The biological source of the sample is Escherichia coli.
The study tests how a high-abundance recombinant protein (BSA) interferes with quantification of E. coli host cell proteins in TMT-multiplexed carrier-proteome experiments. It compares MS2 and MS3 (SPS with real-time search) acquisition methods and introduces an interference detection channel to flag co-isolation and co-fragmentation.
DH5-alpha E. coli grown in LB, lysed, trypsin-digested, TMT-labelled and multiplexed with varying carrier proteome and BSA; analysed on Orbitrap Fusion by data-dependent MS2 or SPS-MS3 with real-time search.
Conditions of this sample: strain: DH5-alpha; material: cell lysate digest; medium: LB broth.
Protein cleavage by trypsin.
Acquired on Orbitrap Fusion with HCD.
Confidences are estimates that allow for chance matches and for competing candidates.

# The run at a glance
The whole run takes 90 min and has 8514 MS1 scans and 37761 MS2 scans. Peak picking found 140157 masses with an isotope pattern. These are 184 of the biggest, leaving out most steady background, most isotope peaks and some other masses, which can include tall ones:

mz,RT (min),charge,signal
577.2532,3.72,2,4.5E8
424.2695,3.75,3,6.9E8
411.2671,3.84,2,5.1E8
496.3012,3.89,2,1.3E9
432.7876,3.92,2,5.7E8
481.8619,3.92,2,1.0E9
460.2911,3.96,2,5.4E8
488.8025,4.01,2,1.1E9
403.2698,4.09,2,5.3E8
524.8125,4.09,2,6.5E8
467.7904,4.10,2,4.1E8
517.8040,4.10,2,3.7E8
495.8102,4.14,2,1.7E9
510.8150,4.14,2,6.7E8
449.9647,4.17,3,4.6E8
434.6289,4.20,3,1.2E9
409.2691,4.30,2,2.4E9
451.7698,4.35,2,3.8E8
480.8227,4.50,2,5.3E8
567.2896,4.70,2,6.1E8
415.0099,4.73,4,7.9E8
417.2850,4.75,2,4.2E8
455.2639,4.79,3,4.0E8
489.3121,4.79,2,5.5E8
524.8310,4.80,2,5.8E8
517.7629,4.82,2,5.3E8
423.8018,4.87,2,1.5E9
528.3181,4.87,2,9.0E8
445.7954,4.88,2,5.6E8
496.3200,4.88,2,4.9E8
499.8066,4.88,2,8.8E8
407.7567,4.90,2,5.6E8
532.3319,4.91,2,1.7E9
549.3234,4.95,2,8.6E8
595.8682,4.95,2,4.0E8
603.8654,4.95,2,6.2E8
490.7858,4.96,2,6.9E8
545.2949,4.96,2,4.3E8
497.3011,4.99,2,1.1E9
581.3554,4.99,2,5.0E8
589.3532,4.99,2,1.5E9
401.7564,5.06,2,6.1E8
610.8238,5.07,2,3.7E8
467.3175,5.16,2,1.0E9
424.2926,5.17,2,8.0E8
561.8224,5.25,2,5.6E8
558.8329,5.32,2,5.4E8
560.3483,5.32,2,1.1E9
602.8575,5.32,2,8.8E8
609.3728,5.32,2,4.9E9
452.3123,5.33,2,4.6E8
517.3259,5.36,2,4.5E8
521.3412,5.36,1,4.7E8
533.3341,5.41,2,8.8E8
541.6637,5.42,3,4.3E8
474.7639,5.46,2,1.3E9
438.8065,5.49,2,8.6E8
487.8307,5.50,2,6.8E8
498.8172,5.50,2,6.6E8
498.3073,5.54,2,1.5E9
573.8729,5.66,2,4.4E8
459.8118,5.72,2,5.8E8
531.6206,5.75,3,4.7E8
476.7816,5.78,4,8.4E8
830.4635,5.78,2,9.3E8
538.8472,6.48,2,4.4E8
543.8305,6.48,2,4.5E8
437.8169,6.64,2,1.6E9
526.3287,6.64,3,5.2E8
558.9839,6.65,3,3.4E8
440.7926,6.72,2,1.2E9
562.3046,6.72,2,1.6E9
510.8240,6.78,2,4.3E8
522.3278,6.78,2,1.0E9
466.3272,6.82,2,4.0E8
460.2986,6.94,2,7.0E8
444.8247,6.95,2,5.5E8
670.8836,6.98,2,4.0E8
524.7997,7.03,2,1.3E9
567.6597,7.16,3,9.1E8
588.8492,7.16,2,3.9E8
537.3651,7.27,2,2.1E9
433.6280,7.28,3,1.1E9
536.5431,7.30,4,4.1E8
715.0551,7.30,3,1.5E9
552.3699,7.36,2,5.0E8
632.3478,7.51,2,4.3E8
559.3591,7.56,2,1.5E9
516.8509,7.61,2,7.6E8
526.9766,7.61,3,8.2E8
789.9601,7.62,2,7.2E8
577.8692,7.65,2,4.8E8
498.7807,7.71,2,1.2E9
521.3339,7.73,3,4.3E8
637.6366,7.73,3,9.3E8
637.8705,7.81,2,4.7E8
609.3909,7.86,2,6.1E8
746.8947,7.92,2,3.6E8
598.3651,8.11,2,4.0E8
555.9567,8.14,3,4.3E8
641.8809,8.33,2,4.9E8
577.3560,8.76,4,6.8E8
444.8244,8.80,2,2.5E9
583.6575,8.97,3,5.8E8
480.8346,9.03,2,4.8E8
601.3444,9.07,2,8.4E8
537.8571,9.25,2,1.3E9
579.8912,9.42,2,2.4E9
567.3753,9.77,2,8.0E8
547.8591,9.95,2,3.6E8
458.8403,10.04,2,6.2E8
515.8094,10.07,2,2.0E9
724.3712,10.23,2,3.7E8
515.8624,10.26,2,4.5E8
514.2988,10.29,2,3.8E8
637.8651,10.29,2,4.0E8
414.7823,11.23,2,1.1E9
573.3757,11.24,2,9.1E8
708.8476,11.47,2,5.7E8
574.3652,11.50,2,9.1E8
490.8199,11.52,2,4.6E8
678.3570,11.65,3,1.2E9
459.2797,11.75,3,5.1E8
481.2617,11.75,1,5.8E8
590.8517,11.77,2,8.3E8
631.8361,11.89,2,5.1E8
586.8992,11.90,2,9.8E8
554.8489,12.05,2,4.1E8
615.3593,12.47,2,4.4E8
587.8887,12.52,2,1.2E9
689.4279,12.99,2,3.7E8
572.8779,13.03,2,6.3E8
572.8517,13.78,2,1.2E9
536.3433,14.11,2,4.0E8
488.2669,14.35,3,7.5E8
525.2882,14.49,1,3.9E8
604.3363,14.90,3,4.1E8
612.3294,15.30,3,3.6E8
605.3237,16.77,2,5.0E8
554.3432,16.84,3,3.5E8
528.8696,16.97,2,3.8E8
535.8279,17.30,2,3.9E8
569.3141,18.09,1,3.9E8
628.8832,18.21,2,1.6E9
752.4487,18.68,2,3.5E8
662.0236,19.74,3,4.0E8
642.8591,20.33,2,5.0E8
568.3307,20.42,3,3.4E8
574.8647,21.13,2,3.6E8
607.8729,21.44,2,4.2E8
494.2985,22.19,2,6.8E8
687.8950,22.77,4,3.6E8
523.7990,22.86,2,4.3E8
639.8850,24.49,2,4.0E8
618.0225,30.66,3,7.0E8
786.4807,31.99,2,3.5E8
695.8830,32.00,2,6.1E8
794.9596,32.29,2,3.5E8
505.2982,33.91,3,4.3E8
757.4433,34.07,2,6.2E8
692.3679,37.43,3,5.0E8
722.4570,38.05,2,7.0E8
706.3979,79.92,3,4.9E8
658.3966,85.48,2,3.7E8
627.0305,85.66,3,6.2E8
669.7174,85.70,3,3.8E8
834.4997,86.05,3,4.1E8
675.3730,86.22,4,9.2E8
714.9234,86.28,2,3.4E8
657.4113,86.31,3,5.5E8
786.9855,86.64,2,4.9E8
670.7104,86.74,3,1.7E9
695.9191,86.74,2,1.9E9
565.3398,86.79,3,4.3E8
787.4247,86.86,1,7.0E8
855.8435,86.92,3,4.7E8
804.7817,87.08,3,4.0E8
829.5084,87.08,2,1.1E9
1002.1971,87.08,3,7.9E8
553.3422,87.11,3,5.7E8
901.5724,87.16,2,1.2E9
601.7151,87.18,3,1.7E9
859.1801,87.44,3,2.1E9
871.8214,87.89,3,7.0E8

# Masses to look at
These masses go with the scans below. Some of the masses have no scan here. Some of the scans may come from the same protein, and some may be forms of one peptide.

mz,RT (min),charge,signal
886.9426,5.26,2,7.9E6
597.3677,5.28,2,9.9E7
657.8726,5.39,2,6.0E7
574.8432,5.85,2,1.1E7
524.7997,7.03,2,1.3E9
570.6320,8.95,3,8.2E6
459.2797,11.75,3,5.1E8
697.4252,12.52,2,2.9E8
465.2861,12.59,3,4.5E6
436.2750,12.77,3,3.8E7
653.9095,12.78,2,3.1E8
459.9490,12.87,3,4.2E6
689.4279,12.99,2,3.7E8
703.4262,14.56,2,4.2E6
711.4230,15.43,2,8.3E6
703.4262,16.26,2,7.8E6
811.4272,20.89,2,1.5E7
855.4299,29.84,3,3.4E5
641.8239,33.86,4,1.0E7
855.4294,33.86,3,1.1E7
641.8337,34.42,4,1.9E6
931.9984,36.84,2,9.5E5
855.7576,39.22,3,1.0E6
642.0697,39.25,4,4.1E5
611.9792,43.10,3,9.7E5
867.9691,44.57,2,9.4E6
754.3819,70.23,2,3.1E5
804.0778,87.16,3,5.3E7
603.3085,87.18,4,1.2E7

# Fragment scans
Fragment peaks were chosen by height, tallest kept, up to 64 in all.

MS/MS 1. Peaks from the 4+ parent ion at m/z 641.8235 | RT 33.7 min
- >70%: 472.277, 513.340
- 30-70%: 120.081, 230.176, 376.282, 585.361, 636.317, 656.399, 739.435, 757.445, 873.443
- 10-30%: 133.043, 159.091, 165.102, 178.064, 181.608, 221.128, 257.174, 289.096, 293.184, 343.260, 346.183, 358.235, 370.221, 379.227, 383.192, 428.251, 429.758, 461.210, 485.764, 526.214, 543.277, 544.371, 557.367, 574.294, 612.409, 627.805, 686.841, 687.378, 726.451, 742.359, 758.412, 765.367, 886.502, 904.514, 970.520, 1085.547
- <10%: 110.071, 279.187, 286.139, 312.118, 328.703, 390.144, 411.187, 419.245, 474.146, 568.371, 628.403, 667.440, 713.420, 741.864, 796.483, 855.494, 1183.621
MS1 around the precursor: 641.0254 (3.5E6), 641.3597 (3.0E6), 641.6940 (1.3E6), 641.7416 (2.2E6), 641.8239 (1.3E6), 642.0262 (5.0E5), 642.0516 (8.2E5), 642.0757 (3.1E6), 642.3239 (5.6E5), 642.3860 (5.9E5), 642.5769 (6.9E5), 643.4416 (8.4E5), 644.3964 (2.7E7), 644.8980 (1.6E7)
Identified fragments: 376.282 -> y1 | 513.340 -> y2 | 257.174 -> y2^2 | 612.409 -> y3 | 726.451 -> y4 | 855.494 -> y5 | 428.251 -> y5^2 | 970.520 -> y6 | 485.764 -> y6^2 | 1085.547 -> y7 | 543.277 -> y7^2 | 636.317 -> y8^2 | 686.841 -> y9^2 | 358.235 -> b1 | 472.277 -> b2 | 585.361 -> b3 | 656.399 -> b4 | 757.445 -> b5 | 904.514 -> b6 | 419.245 -> y5-H2O^2 | 627.805 -> y8-NH3^2 | 741.864 -> y10-H2O^2 | 742.359 -> y10-NH3^2 | 739.435 -> b5-H2O | 886.502 -> b6-H2O | 557.367 -> a3 | 628.403 -> a4 | 289.096 -> internal C(cam)Q | 390.144 -> internal C(cam)QT | 110.071 -> H immonium | 120.081 -> F immonium | 133.043 -> C(cam) immonium | 159.091 -> W immonium
Proposed peptide: (tmt)-QNLATFC(cam)QTWDDENVHK(tmt)
Reliability: 0.99
From: Glutamate decarboxylase beta (gadB, P69911) (or a close relative)

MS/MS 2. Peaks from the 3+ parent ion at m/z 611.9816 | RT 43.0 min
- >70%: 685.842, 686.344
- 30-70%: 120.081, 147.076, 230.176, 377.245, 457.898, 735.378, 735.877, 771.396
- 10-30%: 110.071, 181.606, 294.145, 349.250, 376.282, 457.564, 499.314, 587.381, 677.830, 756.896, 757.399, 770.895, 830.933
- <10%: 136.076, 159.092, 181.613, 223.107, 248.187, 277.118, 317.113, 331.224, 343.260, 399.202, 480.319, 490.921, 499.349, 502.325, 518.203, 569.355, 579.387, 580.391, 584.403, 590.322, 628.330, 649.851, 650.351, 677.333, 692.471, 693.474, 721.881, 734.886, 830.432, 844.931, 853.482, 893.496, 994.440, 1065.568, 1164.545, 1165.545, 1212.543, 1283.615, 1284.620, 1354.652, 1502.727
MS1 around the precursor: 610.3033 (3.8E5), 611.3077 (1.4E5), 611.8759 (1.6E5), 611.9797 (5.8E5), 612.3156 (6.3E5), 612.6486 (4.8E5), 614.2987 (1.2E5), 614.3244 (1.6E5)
Identified fragments: 147.076 -> y1 | 294.145 -> y2 | 377.245 -> b1 | 587.381 -> b3 | 853.482 -> b5 | 628.330 -> b8^2 | 685.842 -> b9^2 | 735.378 -> b10^2 | 770.895 -> b11^2 | 277.118 -> y2-NH3 | 677.333 -> b9-NH3^2 | 349.250 -> a1 | 518.203 -> internal MRDD | 110.071 -> H immonium | 120.081 -> F immonium | 677.830 -> b9-NH3^2 isotope | 686.344 -> b9^2 isotope | 735.877 -> b10^2 isotope | 771.396 -> b11^2 isotope
Proposed peptide: (tmt)-FPLHEMRDDVAFQ
Reliability: 0.99
From: Glutamate decarboxylase beta (gadB, P69911) (or a close relative)

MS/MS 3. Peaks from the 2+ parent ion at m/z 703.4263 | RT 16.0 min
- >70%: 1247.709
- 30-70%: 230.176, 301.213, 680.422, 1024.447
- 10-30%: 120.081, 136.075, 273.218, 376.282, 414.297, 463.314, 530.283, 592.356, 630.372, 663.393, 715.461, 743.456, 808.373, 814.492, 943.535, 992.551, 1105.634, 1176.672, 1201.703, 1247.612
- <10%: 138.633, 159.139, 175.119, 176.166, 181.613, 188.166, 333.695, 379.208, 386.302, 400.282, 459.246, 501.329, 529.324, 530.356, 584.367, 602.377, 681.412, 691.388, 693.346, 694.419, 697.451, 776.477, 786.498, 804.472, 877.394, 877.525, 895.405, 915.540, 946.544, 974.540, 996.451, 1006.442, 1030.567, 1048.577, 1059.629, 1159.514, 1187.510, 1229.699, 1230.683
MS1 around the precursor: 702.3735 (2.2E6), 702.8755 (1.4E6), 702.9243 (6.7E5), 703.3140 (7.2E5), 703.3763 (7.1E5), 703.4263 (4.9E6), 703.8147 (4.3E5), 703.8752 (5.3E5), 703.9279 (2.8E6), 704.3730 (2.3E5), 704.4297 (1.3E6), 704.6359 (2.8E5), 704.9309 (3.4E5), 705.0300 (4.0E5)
Identified fragments: 376.282 -> y1 | 463.314 -> y2 | 592.356 -> y3 | 663.393 -> y4 | 776.477 -> y5 | 877.525 -> y6 | 992.551 -> y7 | 1105.634 -> y8 | 301.213 -> b1 | 414.297 -> b2 | 529.324 -> b3 | 630.372 -> b4 | 743.456 -> b5 | 814.492 -> b6 | 943.535 -> b7 | 1030.567 -> b8 | 974.540 -> y7-H2O | 273.218 -> a1 | 386.302 -> a2 | 501.329 -> a3 | 602.377 -> a4 | 715.461 -> a5 | 786.498 -> a6 | 915.540 -> a7 | 694.419 -> p-H2O^2
Proposed peptide: (tmt)-AIS(fo)TIAESK(tmt)
Reliability: 0.80
From: a variant or close relative of Glutamate decarboxylase beta (gadB, P69911), if the peptide is right

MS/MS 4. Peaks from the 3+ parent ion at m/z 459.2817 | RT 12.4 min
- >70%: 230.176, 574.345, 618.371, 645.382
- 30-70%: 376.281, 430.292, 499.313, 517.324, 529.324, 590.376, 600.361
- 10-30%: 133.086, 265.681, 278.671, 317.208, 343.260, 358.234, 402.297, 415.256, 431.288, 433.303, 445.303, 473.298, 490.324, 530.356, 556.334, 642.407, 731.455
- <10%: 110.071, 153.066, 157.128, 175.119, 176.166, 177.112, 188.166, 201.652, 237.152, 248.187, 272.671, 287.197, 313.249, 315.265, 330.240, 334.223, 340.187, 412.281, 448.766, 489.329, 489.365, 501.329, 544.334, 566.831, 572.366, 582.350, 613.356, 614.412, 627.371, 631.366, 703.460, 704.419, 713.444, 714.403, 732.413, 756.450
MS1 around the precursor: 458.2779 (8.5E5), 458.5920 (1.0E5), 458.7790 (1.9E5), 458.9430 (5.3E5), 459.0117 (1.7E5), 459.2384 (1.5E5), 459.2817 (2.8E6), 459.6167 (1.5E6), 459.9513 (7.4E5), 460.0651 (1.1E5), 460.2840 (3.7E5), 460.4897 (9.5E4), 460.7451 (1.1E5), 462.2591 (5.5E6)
Identified fragments: 376.281 -> y1 | 445.303 -> y2 | 574.345 -> y3 | 645.382 -> y4 | 317.208 -> b1 | 430.292 -> b2 | 517.324 -> b3 | 618.371 -> b4 | 731.455 -> b5 | 556.334 -> y3-H2O | 278.671 -> y3-H2O^2 | 627.371 -> y4-H2O | 412.281 -> b2-H2O | 499.313 -> b3-H2O | 600.361 -> b4-H2O | 713.444 -> b5-H2O | 402.297 -> a2 | 489.329 -> a3 | 590.376 -> a4 | 703.460 -> a5
Proposed peptide: (tmt)-SISTIAES(-h2o)K(tmt)
Reliability: 0.85
From: Glutamate decarboxylase beta (gadB, P69911)

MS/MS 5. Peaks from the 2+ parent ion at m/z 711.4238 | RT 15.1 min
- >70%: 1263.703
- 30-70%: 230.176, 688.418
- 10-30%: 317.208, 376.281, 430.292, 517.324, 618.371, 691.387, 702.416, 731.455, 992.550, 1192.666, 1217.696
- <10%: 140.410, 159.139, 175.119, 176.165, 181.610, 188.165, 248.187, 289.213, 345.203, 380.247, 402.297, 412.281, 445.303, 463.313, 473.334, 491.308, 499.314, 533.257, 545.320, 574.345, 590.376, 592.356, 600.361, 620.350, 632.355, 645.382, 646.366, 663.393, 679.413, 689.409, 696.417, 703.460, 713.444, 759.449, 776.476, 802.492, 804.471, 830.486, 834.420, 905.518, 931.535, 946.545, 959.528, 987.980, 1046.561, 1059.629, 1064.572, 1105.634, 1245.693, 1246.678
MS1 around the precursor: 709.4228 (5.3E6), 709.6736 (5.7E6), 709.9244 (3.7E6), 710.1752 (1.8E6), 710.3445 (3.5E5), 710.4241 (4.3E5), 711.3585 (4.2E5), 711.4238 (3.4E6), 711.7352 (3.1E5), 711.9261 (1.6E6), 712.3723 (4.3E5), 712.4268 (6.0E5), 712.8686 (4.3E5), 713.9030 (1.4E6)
Identified fragments: 376.281 -> y1 | 491.308 -> y2 | 620.350 -> y3 | 691.387 -> y4 | 804.471 -> y5 | 905.518 -> y6 | 992.550 -> y7 | 1105.634 -> y8 | 317.208 -> b1 | 430.292 -> b2 | 517.324 -> b3 | 618.371 -> b4 | 731.455 -> b5 | 802.492 -> b6 | 931.535 -> b7 | 1046.561 -> b8 | 412.281 -> b2-H2O | 499.314 -> b3-H2O | 600.361 -> b4-H2O | 713.444 -> b5-H2O | 289.213 -> a1 | 402.297 -> a2 | 590.376 -> a4 | 703.460 -> a5 | 702.416 -> p-H2O^2
Proposed peptide: (tmt)-SISTIAES(fo)K(tmt)
Reliability: 0.35
From: Glutamate decarboxylase beta (gadB, P69911), if the peptide is right

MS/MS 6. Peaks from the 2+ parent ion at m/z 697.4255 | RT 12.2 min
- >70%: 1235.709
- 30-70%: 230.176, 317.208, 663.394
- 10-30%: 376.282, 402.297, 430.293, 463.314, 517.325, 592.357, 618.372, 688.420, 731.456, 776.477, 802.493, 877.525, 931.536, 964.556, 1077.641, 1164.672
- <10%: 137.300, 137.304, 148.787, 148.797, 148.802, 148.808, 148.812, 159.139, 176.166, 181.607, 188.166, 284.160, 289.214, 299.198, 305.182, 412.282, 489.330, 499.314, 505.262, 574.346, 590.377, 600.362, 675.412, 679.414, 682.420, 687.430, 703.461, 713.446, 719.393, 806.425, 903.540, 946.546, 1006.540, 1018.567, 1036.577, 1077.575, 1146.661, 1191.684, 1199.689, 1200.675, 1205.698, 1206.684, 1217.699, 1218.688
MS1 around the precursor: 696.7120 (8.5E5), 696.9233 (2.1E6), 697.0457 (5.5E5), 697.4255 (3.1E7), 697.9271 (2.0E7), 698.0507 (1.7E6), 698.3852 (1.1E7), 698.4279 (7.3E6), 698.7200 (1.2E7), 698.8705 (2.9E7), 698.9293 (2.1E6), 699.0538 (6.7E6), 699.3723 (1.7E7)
Compared with scan 4, the neutral mass is about 18.01 Da heavier. Shared peaks include scan 4's b1, b2, b3, b4, b5 and y1. Shifted by that mass: scan 4's y2 to 463.314, y3 to 592.357, y4 to 663.394.
Identified fragments: 376.282 -> y1 | 463.314 -> y2 | 592.357 -> y3 | 663.394 -> y4 | 776.477 -> y5 | 877.525 -> y6 | 964.556 -> y7 | 1077.641 -> y8 | 317.208 -> b1 | 430.293 -> b2 | 517.325 -> b3 | 618.372 -> b4 | 731.456 -> b5 | 802.493 -> b6 | 931.536 -> b7 | 1018.567 -> b8 | 574.346 -> y3-H2O | 946.546 -> y7-H2O | 412.282 -> b2-H2O | 499.314 -> b3-H2O | 600.362 -> b4-H2O | 713.446 -> b5-H2O | 289.214 -> a1 | 402.297 -> a2 | 489.330 -> a3 | 590.377 -> a4 | 703.461 -> a5 | 903.540 -> a7 | 688.420 -> p-H2O^2
Proposed peptide: (tmt)-SISTIAESK(tmt)
Reliability: 0.99
From: Glutamate decarboxylase beta (gadB, P69911)

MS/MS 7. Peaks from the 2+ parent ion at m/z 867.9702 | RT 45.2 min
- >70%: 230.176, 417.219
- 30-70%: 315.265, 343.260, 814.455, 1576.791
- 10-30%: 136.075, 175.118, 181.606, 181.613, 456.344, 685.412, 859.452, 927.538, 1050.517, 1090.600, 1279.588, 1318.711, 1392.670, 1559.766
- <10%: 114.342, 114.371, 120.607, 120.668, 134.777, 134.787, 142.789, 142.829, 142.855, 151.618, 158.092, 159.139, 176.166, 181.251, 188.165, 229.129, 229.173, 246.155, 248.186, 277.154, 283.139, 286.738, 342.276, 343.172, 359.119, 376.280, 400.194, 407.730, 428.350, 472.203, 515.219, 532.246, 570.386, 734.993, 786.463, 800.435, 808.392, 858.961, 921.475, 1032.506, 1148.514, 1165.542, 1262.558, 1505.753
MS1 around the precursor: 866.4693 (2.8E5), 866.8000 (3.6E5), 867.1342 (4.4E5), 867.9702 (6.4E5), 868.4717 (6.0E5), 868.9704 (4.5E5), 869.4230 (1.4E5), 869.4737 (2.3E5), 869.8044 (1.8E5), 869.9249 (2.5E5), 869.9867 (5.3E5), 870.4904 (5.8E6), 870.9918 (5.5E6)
Identified fragments: 175.118 -> y1 | 246.155 -> y2 | 417.219 -> y4 | 532.246 -> y5 | 808.392 -> y7 | 921.475 -> y8 | 1050.517 -> y9 | 1165.542 -> y10 | 1279.588 -> y11 | 1392.670 -> y12 | 456.344 -> b2 | 570.386 -> b3 | 685.412 -> b4 | 814.455 -> b5 | 927.538 -> b6 | 1090.600 -> b7 | 1318.711 -> b9 | 158.092 -> y1-NH3 | 229.129 -> y2-NH3 | 343.172 -> y3-NH3 | 400.194 -> y4-NH3 | 515.219 -> y5-NH3 | 1032.506 -> y9-H2O | 1148.514 -> y10-NH3 | 1262.558 -> y11-NH3 | 858.961 -> p-H2O^2 | 859.452 -> p-NH3^2 | 277.154 -> internal LY | 359.119 -> internal NDE | 472.203 -> internal INDE | 136.075 -> Y immonium
Proposed peptide: (tmt)-IINDELYLDGNAR
Reliability: 0.99
From: Glutamate decarboxylase beta (gadB, P69911) (or a close relative)

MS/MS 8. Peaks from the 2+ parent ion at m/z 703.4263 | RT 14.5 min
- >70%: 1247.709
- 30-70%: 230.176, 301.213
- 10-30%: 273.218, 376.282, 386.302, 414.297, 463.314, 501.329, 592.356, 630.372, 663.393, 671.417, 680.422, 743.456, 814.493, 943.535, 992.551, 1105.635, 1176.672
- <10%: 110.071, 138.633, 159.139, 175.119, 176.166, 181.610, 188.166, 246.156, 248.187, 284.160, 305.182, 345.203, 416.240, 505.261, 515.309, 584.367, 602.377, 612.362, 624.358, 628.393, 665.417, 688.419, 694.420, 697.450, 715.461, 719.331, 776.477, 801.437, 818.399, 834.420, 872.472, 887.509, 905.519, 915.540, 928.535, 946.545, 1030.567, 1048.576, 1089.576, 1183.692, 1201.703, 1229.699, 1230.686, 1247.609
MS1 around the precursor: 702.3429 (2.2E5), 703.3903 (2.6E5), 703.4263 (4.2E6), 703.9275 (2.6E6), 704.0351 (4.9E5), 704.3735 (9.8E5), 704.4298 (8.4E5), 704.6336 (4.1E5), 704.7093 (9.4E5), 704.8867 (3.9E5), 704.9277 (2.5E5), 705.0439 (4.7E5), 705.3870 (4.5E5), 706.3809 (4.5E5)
Identified fragments: 376.282 -> y1 | 463.314 -> y2 | 592.356 -> y3 | 663.393 -> y4 | 776.477 -> y5 | 905.519 -> y6 | 992.551 -> y7 | 1105.635 -> y8 | 301.213 -> b1 | 414.297 -> b2 | 501.329 -> b3 | 630.372 -> b4 | 743.456 -> b5 | 814.493 -> b6 | 943.535 -> b7 | 1030.567 -> b8 | 887.509 -> y6-H2O | 612.362 -> b4-H2O | 273.218 -> a1 | 386.302 -> a2 | 602.377 -> a4 | 715.461 -> a5 | 915.540 -> a7 | 694.420 -> p-H2O^2
Proposed peptide: (tmt)-AIST(fo)IAESK(tmt)
Reliability: 0.90
From: a variant or close relative of Glutamate decarboxylase beta (gadB, P69911)

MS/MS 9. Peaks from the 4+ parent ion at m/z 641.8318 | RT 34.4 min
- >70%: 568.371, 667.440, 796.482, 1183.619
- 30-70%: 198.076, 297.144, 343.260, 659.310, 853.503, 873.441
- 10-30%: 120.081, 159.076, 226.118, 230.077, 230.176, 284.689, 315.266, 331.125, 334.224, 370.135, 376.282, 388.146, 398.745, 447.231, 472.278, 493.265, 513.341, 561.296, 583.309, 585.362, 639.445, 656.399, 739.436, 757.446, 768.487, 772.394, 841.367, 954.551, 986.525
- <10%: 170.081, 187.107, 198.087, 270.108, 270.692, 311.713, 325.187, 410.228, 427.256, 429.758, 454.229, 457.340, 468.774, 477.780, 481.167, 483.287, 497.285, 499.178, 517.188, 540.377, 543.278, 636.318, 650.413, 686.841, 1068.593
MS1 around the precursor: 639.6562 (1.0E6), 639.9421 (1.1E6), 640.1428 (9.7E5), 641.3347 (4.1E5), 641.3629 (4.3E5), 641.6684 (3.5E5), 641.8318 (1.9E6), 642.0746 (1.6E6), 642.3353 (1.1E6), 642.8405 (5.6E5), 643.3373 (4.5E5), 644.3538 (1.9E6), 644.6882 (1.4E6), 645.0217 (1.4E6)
The same precursor as scan 1. Shared peaks include scan 1's b3, b4, b5, y1, y2, y7^2, y8^2 and y9^2.
Identified fragments: 376.282 -> y1 | 513.341 -> y2 | 543.278 -> y7^2 | 636.318 -> y8^2 | 686.841 -> y9^2 | 472.278 -> b2 | 585.362 -> b3 | 656.399 -> b4 | 757.446 -> b5 | 739.436 -> b5-H2O | 120.081 -> F immonium
Proposed peptide: (tmt)-QNLATFC(cam)QTWDDENVHK(tmt)
Reliability: 0.90
From: Glutamate decarboxylase beta (gadB, P69911) (or a close relative)

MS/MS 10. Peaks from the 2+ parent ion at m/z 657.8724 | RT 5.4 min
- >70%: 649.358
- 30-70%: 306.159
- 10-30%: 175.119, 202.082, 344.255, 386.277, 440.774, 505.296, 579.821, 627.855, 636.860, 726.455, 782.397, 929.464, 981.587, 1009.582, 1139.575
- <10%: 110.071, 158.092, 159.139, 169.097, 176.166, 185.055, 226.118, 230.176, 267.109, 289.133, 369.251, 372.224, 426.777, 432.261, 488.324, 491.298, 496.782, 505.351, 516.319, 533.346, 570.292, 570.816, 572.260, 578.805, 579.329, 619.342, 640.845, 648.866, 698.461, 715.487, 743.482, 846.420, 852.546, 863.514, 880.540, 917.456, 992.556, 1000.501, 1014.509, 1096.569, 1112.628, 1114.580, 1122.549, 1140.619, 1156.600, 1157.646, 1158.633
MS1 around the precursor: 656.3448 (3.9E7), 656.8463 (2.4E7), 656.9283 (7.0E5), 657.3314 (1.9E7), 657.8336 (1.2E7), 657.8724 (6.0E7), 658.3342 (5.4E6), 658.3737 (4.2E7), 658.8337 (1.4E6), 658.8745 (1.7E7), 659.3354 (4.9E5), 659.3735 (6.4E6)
Identified fragments: 175.119 -> y1 | 306.159 -> y2 | 572.260 -> y4 | 782.397 -> y6 | 929.464 -> y7 | 386.277 -> b1 | 533.346 -> b2 | 743.482 -> b4 | 880.540 -> b5 | 440.774 -> b5^2 | 1009.582 -> b6 | 505.296 -> b6^2 | 1140.619 -> b7 | 570.816 -> b7^2 | 158.092 -> y1-NH3 | 289.133 -> y2-NH3 | 516.319 -> b2-NH3 | 726.455 -> b4-NH3 | 863.514 -> b5-NH3 | 432.261 -> b5-NH3^2 | 992.556 -> b6-NH3 | 496.782 -> b6-NH3^2 | 505.351 -> a2 | 715.487 -> a4 | 852.546 -> a5 | 981.587 -> a6 | 1112.628 -> a7 | 648.866 -> p-H2O^2 | 649.358 -> p-NH3^2 | 267.109 -> internal HE | 110.071 -> H immonium
Proposed peptide: (tmt)-RFPLHEMR
Reliability: 0.99
From: Glutamate decarboxylase beta (gadB, P69911) (or a close relative)

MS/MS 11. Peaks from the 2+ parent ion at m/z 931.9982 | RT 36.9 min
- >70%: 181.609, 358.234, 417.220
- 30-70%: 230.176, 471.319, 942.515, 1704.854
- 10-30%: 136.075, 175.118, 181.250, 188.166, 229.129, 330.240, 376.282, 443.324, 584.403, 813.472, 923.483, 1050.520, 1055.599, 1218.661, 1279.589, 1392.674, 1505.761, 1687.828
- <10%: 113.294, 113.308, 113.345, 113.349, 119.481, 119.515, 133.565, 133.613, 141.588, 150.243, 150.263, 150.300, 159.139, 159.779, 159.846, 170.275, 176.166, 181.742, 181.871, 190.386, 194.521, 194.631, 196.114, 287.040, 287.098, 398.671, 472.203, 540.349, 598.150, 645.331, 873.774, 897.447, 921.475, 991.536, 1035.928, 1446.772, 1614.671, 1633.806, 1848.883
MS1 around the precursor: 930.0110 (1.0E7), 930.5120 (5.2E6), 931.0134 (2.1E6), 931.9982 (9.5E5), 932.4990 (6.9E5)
Against scan 7, this peptide measures about 128.06 Da heavier. Shared peaks include scan 7's y1, y4, y8, y9, y11 and y12. Moved by the same mass: scan 7's b2 to 584.403 (b3 here), b4 to 813.472 (b5 here), b5 to 942.515 (b6 here), b6 to 1055.599 (b7 here), b7 to 1218.661 (b8 here).
Identified fragments: 175.118 -> y1 | 417.220 -> y4 | 645.331 -> y6 | 921.475 -> y8 | 1050.520 -> y9 | 1279.589 -> y11 | 1392.674 -> y12 | 1505.761 -> y13 | 358.234 -> b1 | 471.319 -> b2 | 584.403 -> b3 | 813.472 -> b5 | 942.515 -> b6 | 1055.599 -> b7 | 1218.661 -> b8 | 1446.772 -> b10 | 229.129 -> y2-NH3 | 330.240 -> a1 | 443.324 -> a2 | 923.483 -> p-NH3^2 | 287.098 -> internal DGN | 472.203 -> internal INDE | 136.075 -> Y immonium
Proposed peptide: (tmt)-QIINDELYLDGNAR
Reliability: 0.99
From: Glutamate decarboxylase beta (gadB, P69911) (or a close relative)

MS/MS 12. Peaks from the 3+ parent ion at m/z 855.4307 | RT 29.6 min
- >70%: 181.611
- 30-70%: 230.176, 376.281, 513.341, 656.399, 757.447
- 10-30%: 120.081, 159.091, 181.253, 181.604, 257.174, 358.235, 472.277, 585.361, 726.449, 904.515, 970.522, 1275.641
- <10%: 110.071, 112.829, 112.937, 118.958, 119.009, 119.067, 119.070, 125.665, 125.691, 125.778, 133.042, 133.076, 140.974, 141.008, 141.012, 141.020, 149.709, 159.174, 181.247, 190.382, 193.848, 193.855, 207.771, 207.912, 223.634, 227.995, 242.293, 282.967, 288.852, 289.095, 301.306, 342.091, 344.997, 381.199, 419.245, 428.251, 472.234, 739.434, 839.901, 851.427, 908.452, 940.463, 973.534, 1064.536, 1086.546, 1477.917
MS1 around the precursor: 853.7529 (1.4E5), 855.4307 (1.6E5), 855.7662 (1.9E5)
The same neutral mass as scan 1, at another charge, but 4 min earlier. The peaks in common include that scan's b5, b6, y1, y2, y2^2, y4, y5^2 and y6.
Identified fragments: 376.281 -> y1 | 513.341 -> y2 | 257.174 -> y2^2 | 726.449 -> y4 | 428.251 -> y5^2 | 970.522 -> y6 | 358.235 -> b1 | 472.277 -> b2 | 585.361 -> b3 | 656.399 -> b4 | 757.447 -> b5 | 904.515 -> b6 | 1064.536 -> b7 | 419.245 -> y5-H2O^2 | 739.434 -> b5-H2O | 1275.641 -> b9-H2O | 110.071 -> H immonium | 120.081 -> F immonium | 133.042 -> C(cam) immonium | 159.091 -> W immonium
Proposed peptide: (tmt)-QNLATFC(cam)QTWDDENVHK(tmt)
Reliability: 0.99
From: Glutamate decarboxylase beta (gadB, P69911) (or a close relative)

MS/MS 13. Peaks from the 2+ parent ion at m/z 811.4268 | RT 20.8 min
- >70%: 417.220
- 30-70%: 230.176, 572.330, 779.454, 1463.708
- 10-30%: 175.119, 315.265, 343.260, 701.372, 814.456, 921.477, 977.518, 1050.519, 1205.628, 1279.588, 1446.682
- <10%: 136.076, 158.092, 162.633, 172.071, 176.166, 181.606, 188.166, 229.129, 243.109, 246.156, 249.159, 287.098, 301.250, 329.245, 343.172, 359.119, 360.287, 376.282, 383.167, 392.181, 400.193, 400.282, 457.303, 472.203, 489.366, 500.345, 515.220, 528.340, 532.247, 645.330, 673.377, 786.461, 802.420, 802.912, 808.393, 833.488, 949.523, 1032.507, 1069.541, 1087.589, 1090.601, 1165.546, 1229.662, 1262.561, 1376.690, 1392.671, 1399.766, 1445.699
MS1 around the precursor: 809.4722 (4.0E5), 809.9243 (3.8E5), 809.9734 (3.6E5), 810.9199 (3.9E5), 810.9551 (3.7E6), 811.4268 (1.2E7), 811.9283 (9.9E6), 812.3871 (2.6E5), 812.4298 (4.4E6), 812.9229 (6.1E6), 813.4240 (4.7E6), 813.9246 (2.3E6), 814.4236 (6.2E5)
Against scan 7, this peptide measures about 113.09 Da lighter. Recurring here: that scan's y2, y4, y5, y7, y8, y9, y10 and y11. Shifted by that mass: that scan's b4 to 572.330 (b3 here), b5 to 701.372 (b4 here), b6 to 814.456 (b5 here), b7 to 977.518 (b6 here), b9 to 1205.628 (b8 here).
Identified fragments: 175.119 -> y1 | 246.156 -> y2 | 417.220 -> y4 | 532.247 -> y5 | 645.330 -> y6 | 808.393 -> y7 | 921.477 -> y8 | 1050.519 -> y9 | 1165.546 -> y10 | 1279.588 -> y11 | 572.330 -> b3 | 701.372 -> b4 | 814.456 -> b5 | 977.518 -> b6 | 1090.601 -> b7 | 1205.628 -> b8 | 1376.690 -> b10 | 158.092 -> y1-NH3 | 229.129 -> y2-NH3 | 343.172 -> y3-NH3 | 400.193 -> y4-NH3 | 515.220 -> y5-NH3 | 1032.507 -> y9-H2O | 1262.561 -> y11-NH3 | 949.523 -> a6 | 802.420 -> p-H2O^2 | 802.912 -> p-NH3^2 | 172.071 -> internal GN | 243.109 -> internal GNA | 287.098 -> internal DGN | 359.119 -> internal NDE | 392.181 -> internal YLD | 472.203 -> internal NDEL | 136.076 -> Y immonium
Proposed peptide: (tmt)-INDELYLDGNAR
Reliability: 0.99
From: Glutamate decarboxylase beta (gadB, P69911) (or a close relative)

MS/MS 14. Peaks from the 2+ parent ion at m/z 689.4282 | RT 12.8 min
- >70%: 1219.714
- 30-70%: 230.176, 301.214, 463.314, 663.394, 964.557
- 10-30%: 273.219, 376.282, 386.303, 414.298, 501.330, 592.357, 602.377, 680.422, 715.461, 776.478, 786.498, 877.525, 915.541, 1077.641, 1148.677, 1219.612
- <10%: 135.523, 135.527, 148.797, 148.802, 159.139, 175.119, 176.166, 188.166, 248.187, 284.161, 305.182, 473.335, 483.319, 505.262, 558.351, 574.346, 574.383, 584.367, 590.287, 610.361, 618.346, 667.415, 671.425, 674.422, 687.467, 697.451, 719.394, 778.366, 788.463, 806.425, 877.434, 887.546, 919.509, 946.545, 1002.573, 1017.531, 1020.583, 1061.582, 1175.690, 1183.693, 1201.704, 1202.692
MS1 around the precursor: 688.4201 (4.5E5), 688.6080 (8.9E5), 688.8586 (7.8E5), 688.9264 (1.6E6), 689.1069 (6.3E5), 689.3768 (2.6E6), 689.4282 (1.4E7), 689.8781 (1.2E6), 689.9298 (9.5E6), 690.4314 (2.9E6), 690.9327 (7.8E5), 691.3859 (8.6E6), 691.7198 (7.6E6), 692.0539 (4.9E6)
Against scan 8, this peptide measures about 28.00 Da lighter. Recurring here: that scan's b1, b2, b3, y1, y2, y3, y4 and y5. Moved by the same mass: scan 8's b4 to 602.377, b5 to 715.461, b6 to 786.498, b7 to 915.541, b8 to 1002.573.
Identified fragments: 376.282 -> y1 | 463.314 -> y2 | 592.357 -> y3 | 663.394 -> y4 | 776.478 -> y5 | 877.525 -> y6 | 964.557 -> y7 | 1077.641 -> y8 | 301.214 -> b1 | 414.298 -> b2 | 501.330 -> b3 | 602.377 -> b4 | 715.461 -> b5 | 786.498 -> b6 | 915.541 -> b7 | 1002.573 -> b8 | 574.346 -> y3-H2O | 946.545 -> y7-H2O | 483.319 -> b3-H2O | 584.367 -> b4-H2O | 697.451 -> b5-H2O | 273.219 -> a1 | 386.303 -> a2 | 473.335 -> a3 | 574.383 -> a4 | 687.467 -> a5 | 887.546 -> a7 | 680.422 -> p-H2O^2
Proposed peptide: (tmt)-AISTIAESK(tmt)
Reliability: 0.99
From: a variant or close relative of Glutamate decarboxylase beta (gadB, P69911)

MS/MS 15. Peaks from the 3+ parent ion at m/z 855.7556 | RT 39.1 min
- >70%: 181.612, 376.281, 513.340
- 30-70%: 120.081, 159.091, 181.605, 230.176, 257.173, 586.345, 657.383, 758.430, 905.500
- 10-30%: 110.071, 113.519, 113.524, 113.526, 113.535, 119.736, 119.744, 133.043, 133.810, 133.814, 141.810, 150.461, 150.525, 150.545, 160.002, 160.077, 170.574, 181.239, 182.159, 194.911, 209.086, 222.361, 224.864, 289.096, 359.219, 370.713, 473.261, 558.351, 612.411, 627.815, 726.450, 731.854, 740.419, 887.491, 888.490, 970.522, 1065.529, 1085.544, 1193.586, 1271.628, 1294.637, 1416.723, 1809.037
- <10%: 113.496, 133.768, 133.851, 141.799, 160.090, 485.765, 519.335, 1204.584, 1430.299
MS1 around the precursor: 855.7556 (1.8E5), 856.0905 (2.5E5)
Against scan 12, the neutral mass is about 0.97 Da heavier. Recurring here: that scan's y1, y2, y2^2, y4 and y6. Moved by the same mass: that scan's b1 to 359.219, b2 to 473.261, b3 to 586.345, b4 to 657.383, b5 to 758.430.
Identified fragments: 376.281 -> y1 | 513.340 -> y2 | 257.173 -> y2^2 | 612.411 -> y3 | 726.450 -> y4 | 970.522 -> y6 | 485.765 -> y6^2 | 1085.544 -> y7 | 1271.628 -> y8 | 359.219 -> b1 | 473.261 -> b2 | 586.345 -> b3 | 657.383 -> b4 | 758.430 -> b5 | 905.500 -> b6 | 1065.529 -> b7 | 1193.586 -> b8 | 1294.637 -> b9 | 740.419 -> b5-H2O | 887.491 -> b6-H2O | 558.351 -> a3 | 289.096 -> internal C(cam)Q | 110.071 -> H immonium | 120.081 -> F immonium | 133.043 -> C(cam) immonium | 159.091 -> W immonium
Proposed peptide: (tmt)-Q(deam)NLATFC(cam)QTWDDENVHK(tmt)
Reliability: 0.85
Close rivals: (tmt)-QN(deam)LATFC(cam)QTWDDENVHK(tmt) [0.15]
These differ only in where the modification sits.
From: Glutamate decarboxylase beta (gadB, P69911) (or a close relative)

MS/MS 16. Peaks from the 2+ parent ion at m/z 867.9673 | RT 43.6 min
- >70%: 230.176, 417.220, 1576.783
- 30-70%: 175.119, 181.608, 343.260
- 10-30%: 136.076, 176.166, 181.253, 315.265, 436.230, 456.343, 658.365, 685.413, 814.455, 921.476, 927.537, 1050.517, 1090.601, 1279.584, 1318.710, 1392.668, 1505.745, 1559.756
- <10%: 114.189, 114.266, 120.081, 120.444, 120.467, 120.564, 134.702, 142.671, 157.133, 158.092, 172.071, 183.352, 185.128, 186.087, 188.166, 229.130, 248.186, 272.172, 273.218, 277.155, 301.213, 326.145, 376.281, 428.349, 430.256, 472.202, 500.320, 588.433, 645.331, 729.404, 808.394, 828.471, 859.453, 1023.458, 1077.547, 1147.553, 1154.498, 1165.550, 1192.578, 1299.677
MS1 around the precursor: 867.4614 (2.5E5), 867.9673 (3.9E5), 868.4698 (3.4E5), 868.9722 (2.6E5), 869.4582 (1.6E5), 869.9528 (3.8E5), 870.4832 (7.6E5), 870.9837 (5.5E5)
Same precursor as scan 7, but 2 min earlier. The peaks in common include that scan's y1, y4, y7, y8, y9, y10, y11 and y12.
Identified fragments: 175.119 -> y1 | 417.220 -> y4 | 645.331 -> y6 | 808.394 -> y7 | 921.476 -> y8 | 1050.517 -> y9 | 1165.550 -> y10 | 1279.584 -> y11 | 1392.668 -> y12 | 343.260 -> b1 | 456.343 -> b2 | 685.413 -> b4 | 814.455 -> b5 | 927.537 -> b6 | 1090.601 -> b7 | 1318.710 -> b9 | 158.092 -> y1-NH3 | 229.130 -> y2-NH3 | 1147.553 -> y10-H2O | 315.265 -> a1 | 428.349 -> a2 | 859.453 -> p-NH3^2 | 172.071 -> internal GN | 186.087 -> internal NA | 277.155 -> internal LY | 472.202 -> internal INDE | 136.076 -> Y immonium
Proposed peptide: (tmt)-IINDELYLDGNAR
Reliability: 0.99
From: Glutamate decarboxylase beta (gadB, P69911) (or a close relative)

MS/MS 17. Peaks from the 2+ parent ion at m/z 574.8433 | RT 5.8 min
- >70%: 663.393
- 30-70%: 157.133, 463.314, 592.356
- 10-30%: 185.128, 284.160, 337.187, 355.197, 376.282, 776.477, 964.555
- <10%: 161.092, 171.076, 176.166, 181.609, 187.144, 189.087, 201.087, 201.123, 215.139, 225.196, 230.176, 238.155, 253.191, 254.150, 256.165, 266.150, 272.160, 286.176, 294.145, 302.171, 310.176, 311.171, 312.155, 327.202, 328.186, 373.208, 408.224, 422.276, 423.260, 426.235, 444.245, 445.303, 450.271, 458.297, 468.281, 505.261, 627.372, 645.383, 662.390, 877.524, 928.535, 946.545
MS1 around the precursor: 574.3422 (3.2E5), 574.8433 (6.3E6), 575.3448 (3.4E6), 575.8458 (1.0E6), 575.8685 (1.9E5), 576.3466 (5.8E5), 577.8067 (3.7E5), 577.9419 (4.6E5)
Compared with scan 14, this peptide measures about 229.17 Da lighter. Recurring here: that scan's y1, y2, y3, y4, y5, y6 and y7. Moved by the same mass: scan 14's b2 to 185.128, b3 to 272.160, b4 to 373.208.
Identified fragments: 376.282 -> y1 | 463.314 -> y2 | 592.356 -> y3 | 663.393 -> y4 | 776.477 -> y5 | 877.524 -> y6 | 964.555 -> y7 | 185.128 -> b2 | 272.160 -> b3 | 373.208 -> b4 | 445.303 -> y2-H2O | 645.383 -> y4-H2O | 946.545 -> y7-H2O | 254.150 -> b3-H2O | 355.197 -> b4-H2O | 468.281 -> b5-H2O | 157.133 -> a2 | 161.092 -> internal ST-CO | 171.076 -> internal ST-H2O | 187.144 -> internal TI-CO | 189.087 -> internal ST | 201.087 -> internal AE | 201.123 -> internal IS | 215.139 -> internal TI | 284.160 -> internal IST-H2O | 286.176 -> internal TIA | 302.171 -> internal IST
Proposed peptide: AISTIAESK(tmt)
Reliability: 0.99
From: a variant or close relative of Glutamate decarboxylase beta (gadB, P69911)

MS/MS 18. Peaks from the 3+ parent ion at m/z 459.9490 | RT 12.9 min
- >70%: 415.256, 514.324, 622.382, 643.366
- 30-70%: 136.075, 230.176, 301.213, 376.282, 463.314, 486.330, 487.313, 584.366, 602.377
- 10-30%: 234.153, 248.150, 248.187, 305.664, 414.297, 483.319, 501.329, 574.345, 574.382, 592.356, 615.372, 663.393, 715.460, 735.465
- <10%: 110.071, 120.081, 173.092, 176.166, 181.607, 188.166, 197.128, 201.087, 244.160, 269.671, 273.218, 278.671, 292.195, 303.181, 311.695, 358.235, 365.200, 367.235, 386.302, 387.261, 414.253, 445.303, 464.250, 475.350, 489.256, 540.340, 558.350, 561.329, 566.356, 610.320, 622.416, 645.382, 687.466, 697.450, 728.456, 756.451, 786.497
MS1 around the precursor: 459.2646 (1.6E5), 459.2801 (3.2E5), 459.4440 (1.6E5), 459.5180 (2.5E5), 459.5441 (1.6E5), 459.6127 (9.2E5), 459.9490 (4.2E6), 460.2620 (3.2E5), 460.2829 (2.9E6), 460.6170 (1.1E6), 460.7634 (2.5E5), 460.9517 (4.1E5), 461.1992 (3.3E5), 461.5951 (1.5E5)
Same neutral mass as scan 14, in a different charge state and at about the same time. The peaks in common include scan 14's b3, b4, b5, b6, y1, y2, y3 and y4.
Identified fragments: 376.282 -> y1 | 463.314 -> y2 | 592.356 -> y3 | 663.393 -> y4 | 301.213 -> b1 | 414.297 -> b2 | 501.329 -> b3 | 602.377 -> b4 | 715.460 -> b5 | 786.497 -> b6 | 445.303 -> y2-H2O | 574.345 -> y3-H2O | 645.382 -> y4-H2O | 483.319 -> b3-H2O | 584.366 -> b4-H2O | 697.450 -> b5-H2O | 273.218 -> a1 | 386.302 -> a2 | 574.382 -> a4 | 687.466 -> a5 | 415.256 -> internal ISTI
Proposed peptide: (tmt)-AISTIAESK(tmt)
Reliability: 0.90
From: a variant or close relative of Glutamate decarboxylase beta (gadB, P69911)

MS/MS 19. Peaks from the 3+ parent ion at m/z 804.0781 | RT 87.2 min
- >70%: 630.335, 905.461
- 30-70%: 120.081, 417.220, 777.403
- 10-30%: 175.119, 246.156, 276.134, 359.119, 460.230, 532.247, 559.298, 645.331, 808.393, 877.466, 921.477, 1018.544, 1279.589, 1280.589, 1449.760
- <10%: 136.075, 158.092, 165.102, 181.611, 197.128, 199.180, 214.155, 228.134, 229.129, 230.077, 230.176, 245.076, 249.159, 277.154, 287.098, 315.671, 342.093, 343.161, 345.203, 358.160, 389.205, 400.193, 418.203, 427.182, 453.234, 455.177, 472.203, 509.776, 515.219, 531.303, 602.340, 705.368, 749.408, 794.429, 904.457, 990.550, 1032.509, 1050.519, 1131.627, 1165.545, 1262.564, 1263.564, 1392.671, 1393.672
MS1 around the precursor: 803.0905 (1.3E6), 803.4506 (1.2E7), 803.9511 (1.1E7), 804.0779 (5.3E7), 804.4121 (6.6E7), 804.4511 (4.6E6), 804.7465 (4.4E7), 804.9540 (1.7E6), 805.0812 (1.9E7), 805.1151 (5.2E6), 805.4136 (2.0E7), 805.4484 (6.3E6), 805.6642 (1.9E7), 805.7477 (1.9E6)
Compared with scan 11, the neutral mass is about 547.23 Da heavier. Shared peaks include scan 11's y1, y4, y6, y8, y9, y11 and y12. Shifted by that mass: scan 11's b1 to 905.461 (b6 here), b2 to 1018.544 (b7 here), b3 to 1131.627 (b8 here).
Identified fragments: 175.119 -> y1 | 246.156 -> y2 | 417.220 -> y4 | 532.247 -> y5 | 645.331 -> y6 | 808.393 -> y7 | 921.477 -> y8 | 1050.519 -> y9 | 1165.545 -> y10 | 1279.589 -> y11 | 1392.671 -> y12 | 559.298 -> b3 | 630.335 -> b4 | 777.403 -> b5 | 905.461 -> b6 | 1018.544 -> b7 | 1131.627 -> b8 | 158.092 -> y1-NH3 | 229.129 -> y2-NH3 | 400.193 -> y4-NH3 | 515.219 -> y5-NH3 | 904.457 -> y8-NH3 | 1032.509 -> y9-H2O | 1262.564 -> y11-NH3 | 877.466 -> a6 | 990.550 -> a7 | 228.134 -> internal IN | 230.077 -> internal ND | 245.076 -> internal DE | 249.159 -> internal LY-CO | 276.134 -> internal FQ | 277.154 -> internal LY | 287.098 -> internal DGN | 343.161 -> internal IND | 358.160 -> internal DEL | 359.119 -> internal NDE | 472.203 -> internal INDE | 120.081 -> F immonium | 136.075 -> Y immonium | 1263.564 -> y11-NH3 isotope | 1280.589 -> y11 isotope | 1393.672 -> y12 isotope
Proposed peptide: (tmt)-DDVAFQIINDELYLDGNAR
Reliability: 0.99
From: Glutamate decarboxylase beta (gadB, P69911) (or a close relative)

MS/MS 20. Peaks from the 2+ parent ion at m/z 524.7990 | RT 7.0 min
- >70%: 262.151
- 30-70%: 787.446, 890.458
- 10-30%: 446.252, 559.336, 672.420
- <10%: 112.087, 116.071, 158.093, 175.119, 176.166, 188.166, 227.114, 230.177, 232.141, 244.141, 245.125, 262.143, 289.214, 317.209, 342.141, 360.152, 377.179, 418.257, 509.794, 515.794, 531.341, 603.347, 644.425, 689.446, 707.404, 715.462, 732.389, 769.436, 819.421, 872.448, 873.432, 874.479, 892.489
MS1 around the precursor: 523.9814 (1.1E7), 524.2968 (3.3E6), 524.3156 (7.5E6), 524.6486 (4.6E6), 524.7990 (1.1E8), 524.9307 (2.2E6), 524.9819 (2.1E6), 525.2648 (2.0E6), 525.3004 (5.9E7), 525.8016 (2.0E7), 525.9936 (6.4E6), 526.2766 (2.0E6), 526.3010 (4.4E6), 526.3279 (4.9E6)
Identified fragments: 175.119 -> y1 | 262.151 -> y2 | 377.179 -> y3 | 603.347 -> y5 | 732.389 -> y6 | 446.252 -> b2 | 559.336 -> b3 | 672.420 -> b4 | 787.446 -> b5 | 874.479 -> b6 | 158.093 -> y1-NH3 | 244.141 -> y2-H2O | 245.125 -> y2-NH3 | 360.152 -> y3-NH3 | 769.436 -> b5-H2O | 418.257 -> a2 | 531.341 -> a3 | 644.425 -> a4 | 515.794 -> p-H2O^2 | 112.087 -> R-NH3 immonium
Proposed peptide: (tmt)-SELLDSR
Reliability: 0.98
From: Glutamate decarboxylase beta (gadB, P69911) (or a close relative)

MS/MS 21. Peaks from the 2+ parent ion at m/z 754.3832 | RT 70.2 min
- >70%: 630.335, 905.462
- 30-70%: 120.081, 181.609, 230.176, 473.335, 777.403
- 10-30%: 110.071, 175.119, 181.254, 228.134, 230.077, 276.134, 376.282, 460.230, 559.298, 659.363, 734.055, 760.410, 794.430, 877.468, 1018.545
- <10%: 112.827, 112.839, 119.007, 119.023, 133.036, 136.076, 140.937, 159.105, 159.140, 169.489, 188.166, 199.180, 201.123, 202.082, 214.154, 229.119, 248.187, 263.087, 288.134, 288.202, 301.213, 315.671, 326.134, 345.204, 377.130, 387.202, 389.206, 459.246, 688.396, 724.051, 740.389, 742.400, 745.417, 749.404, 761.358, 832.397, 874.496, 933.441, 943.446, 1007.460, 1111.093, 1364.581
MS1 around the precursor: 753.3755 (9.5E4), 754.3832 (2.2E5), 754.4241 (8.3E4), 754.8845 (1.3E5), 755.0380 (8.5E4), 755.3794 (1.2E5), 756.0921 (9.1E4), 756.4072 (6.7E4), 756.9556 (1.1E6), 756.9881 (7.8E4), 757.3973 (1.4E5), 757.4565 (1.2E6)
Compared with scan 19, the neutral mass is about 902.46 Da lighter. The peaks in common include that scan's b3, b4, b5, b6 and b7. Shifted by that mass: scan 19's y10 to 263.087 (y2 here), y11 to 377.130 (y3 here).
Identified fragments: 263.087 -> y2 | 377.130 -> y3 | 345.204 -> b1 | 460.230 -> b2 | 559.298 -> b3 | 630.335 -> b4 | 777.403 -> b5 | 905.462 -> b6 | 1018.545 -> b7 | 749.404 -> a5 | 877.468 -> a6 | 202.082 -> internal ND-CO | 228.134 -> internal IN | 230.077 -> internal ND | 276.134 -> internal FQ | 120.081 -> F immonium
Proposed peptide: (tmt)-DDVAFQIINDE
Reliability: 0.99
From: Glutamate decarboxylase beta (gadB, P69911) (or a close relative)

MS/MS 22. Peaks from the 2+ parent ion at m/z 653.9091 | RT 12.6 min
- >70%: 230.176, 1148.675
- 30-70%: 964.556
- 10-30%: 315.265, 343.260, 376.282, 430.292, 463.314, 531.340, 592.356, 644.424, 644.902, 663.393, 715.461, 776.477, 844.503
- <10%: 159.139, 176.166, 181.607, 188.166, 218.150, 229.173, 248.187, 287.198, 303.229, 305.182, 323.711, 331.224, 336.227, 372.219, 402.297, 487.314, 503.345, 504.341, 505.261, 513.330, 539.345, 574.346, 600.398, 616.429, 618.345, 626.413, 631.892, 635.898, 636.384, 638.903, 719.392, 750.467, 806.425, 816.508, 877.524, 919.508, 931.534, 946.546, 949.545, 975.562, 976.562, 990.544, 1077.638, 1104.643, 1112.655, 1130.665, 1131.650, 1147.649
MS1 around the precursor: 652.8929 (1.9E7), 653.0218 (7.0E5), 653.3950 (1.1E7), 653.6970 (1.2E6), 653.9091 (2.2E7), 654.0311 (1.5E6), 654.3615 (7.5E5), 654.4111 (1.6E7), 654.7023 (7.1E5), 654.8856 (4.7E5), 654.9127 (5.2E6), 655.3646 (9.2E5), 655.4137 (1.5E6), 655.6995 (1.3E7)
Compared with scan 18, this peptide measures about 71.02 Da lighter. The peaks in common include that scan's y1, y2, y3 and y4. Shifted by that mass: that scan's b5 to 644.424 (b4 here), b6 to 715.461 (b5 here).
Identified fragments: 376.282 -> y1 | 463.314 -> y2 | 592.356 -> y3 | 663.393 -> y4 | 776.477 -> y5 | 877.524 -> y6 | 964.556 -> y7 | 343.260 -> b1 | 430.292 -> b2 | 531.340 -> b3 | 644.424 -> b4 | 715.461 -> b5 | 844.503 -> b6 | 931.534 -> b7 | 574.346 -> y3-H2O | 946.546 -> y7-H2O | 513.330 -> b3-H2O | 626.413 -> b4-H2O | 315.265 -> a1 | 402.297 -> a2 | 503.345 -> a3 | 616.429 -> a4 | 816.508 -> a6 | 644.902 -> p-H2O^2
Proposed peptide: (tmt)-ISTIAESK(tmt)
Reliability: 0.99
From: Glutamate decarboxylase beta (gadB, P69911) (or a close relative)

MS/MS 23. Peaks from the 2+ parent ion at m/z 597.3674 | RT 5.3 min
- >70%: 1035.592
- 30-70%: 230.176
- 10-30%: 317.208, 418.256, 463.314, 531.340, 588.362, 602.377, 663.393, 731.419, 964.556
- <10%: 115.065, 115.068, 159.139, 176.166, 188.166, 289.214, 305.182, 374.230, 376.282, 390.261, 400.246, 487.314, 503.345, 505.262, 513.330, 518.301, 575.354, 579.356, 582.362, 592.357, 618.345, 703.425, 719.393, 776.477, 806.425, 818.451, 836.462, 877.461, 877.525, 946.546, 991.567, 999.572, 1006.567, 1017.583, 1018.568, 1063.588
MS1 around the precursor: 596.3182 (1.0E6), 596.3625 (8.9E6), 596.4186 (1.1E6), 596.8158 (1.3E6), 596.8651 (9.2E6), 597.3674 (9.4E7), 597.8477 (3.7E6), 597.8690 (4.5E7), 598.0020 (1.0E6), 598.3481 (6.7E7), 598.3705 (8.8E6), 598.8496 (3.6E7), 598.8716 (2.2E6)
Compared with scan 17, the neutral mass is about 45.05 Da heavier. Recurring here: that scan's y1, y2, y3, y4, y5 and y6. Moved by the same mass: that scan's b3 to 317.208 (b1 here), b4 to 418.256 (b2 here).
Identified fragments: 376.282 -> y1 | 463.314 -> y2 | 592.357 -> y3 | 663.393 -> y4 | 776.477 -> y5 | 877.525 -> y6 | 317.208 -> b1 | 418.256 -> b2 | 531.340 -> b3 | 602.377 -> b4 | 731.419 -> b5 | 818.451 -> b6 | 400.246 -> b2-H2O | 513.330 -> b3-H2O | 289.214 -> a1 | 390.261 -> a2 | 503.345 -> a3 | 703.425 -> a5 | 588.362 -> p-H2O^2
Proposed peptide: (tmt)-STIAESK(tmt)
Reliability: 0.99
From: Glutamate decarboxylase beta (gadB, P69911) (or a close relative)

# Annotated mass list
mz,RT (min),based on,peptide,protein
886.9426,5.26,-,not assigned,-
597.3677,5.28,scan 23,(tmt)-STIAESK(tmt),gadB (or a close relative)
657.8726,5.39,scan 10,(tmt)-RFPLHEMR,gadB (or a close relative)
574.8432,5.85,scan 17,AISTIAESK(tmt),a variant or close relative of gadB
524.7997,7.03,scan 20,(tmt)-SELLDSR,gadB (or a close relative)
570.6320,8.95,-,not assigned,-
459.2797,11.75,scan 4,(tmt)-SISTIAES(-h2o)K(tmt),gadB
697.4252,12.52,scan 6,(tmt)-SISTIAESK(tmt),gadB
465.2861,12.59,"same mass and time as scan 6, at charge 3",(tmt)-SISTIAESK(tmt),gadB
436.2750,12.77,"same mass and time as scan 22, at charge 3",(tmt)-ISTIAESK(tmt),gadB (or a close relative)
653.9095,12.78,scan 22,(tmt)-ISTIAESK(tmt),gadB (or a close relative)
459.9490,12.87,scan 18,(tmt)-AISTIAESK(tmt),a variant or close relative of gadB
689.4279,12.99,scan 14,(tmt)-AISTIAESK(tmt),a variant or close relative of gadB
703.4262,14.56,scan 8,(tmt)-AIST(fo)IAESK(tmt),a variant or close relative of gadB
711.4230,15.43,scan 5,(tmt)-SISTIAES(fo)K(tmt) (only a guess),"gadB, if the peptide is right"
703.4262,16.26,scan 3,(tmt)-AIS(fo)TIAESK(tmt) (uncertain),"a variant or close relative of gadB, if the peptide is right"
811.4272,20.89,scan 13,(tmt)-INDELYLDGNAR,gadB (or a close relative)
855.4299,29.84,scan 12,(tmt)-QNLATFC(cam)QTWDDENVHK(tmt),gadB (or a close relative)
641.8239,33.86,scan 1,(tmt)-QNLATFC(cam)QTWDDENVHK(tmt),gadB (or a close relative)
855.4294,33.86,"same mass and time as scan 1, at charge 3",(tmt)-QNLATFC(cam)QTWDDENVHK(tmt),gadB (or a close relative)
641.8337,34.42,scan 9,(tmt)-QNLATFC(cam)QTWDDENVHK(tmt),gadB (or a close relative)
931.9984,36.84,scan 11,(tmt)-QIINDELYLDGNAR,gadB (or a close relative)
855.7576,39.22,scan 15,(tmt)-Q(deam)NLATFC(cam)QTWDDENVHK(tmt) (site uncertain),gadB (or a close relative)
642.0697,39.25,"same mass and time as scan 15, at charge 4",(tmt)-Q(deam)NLATFC(cam)QTWDDENVHK(tmt) (site uncertain),gadB (or a close relative)
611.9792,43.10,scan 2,(tmt)-FPLHEMRDDVAFQ,gadB (or a close relative)
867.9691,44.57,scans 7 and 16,(tmt)-IINDELYLDGNAR,gadB (or a close relative)
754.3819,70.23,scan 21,(tmt)-DDVAFQIINDE,gadB (or a close relative)
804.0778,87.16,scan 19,(tmt)-DDVAFQIINDELYLDGNAR,gadB (or a close relative)
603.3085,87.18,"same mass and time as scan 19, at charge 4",(tmt)-DDVAFQIINDELYLDGNAR,gadB (or a close relative)

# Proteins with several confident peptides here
- Scans 1, 2, 4, 6, 7, 8, 9, 10, 11, 12, 13, 14, 15, 16, 17, 18, 19, 20, 21, 22 and 23: 13 peptides of Glutamate decarboxylase beta (gadB, P69911) or of its close relatives. Scans 3 and 5 may belong here too.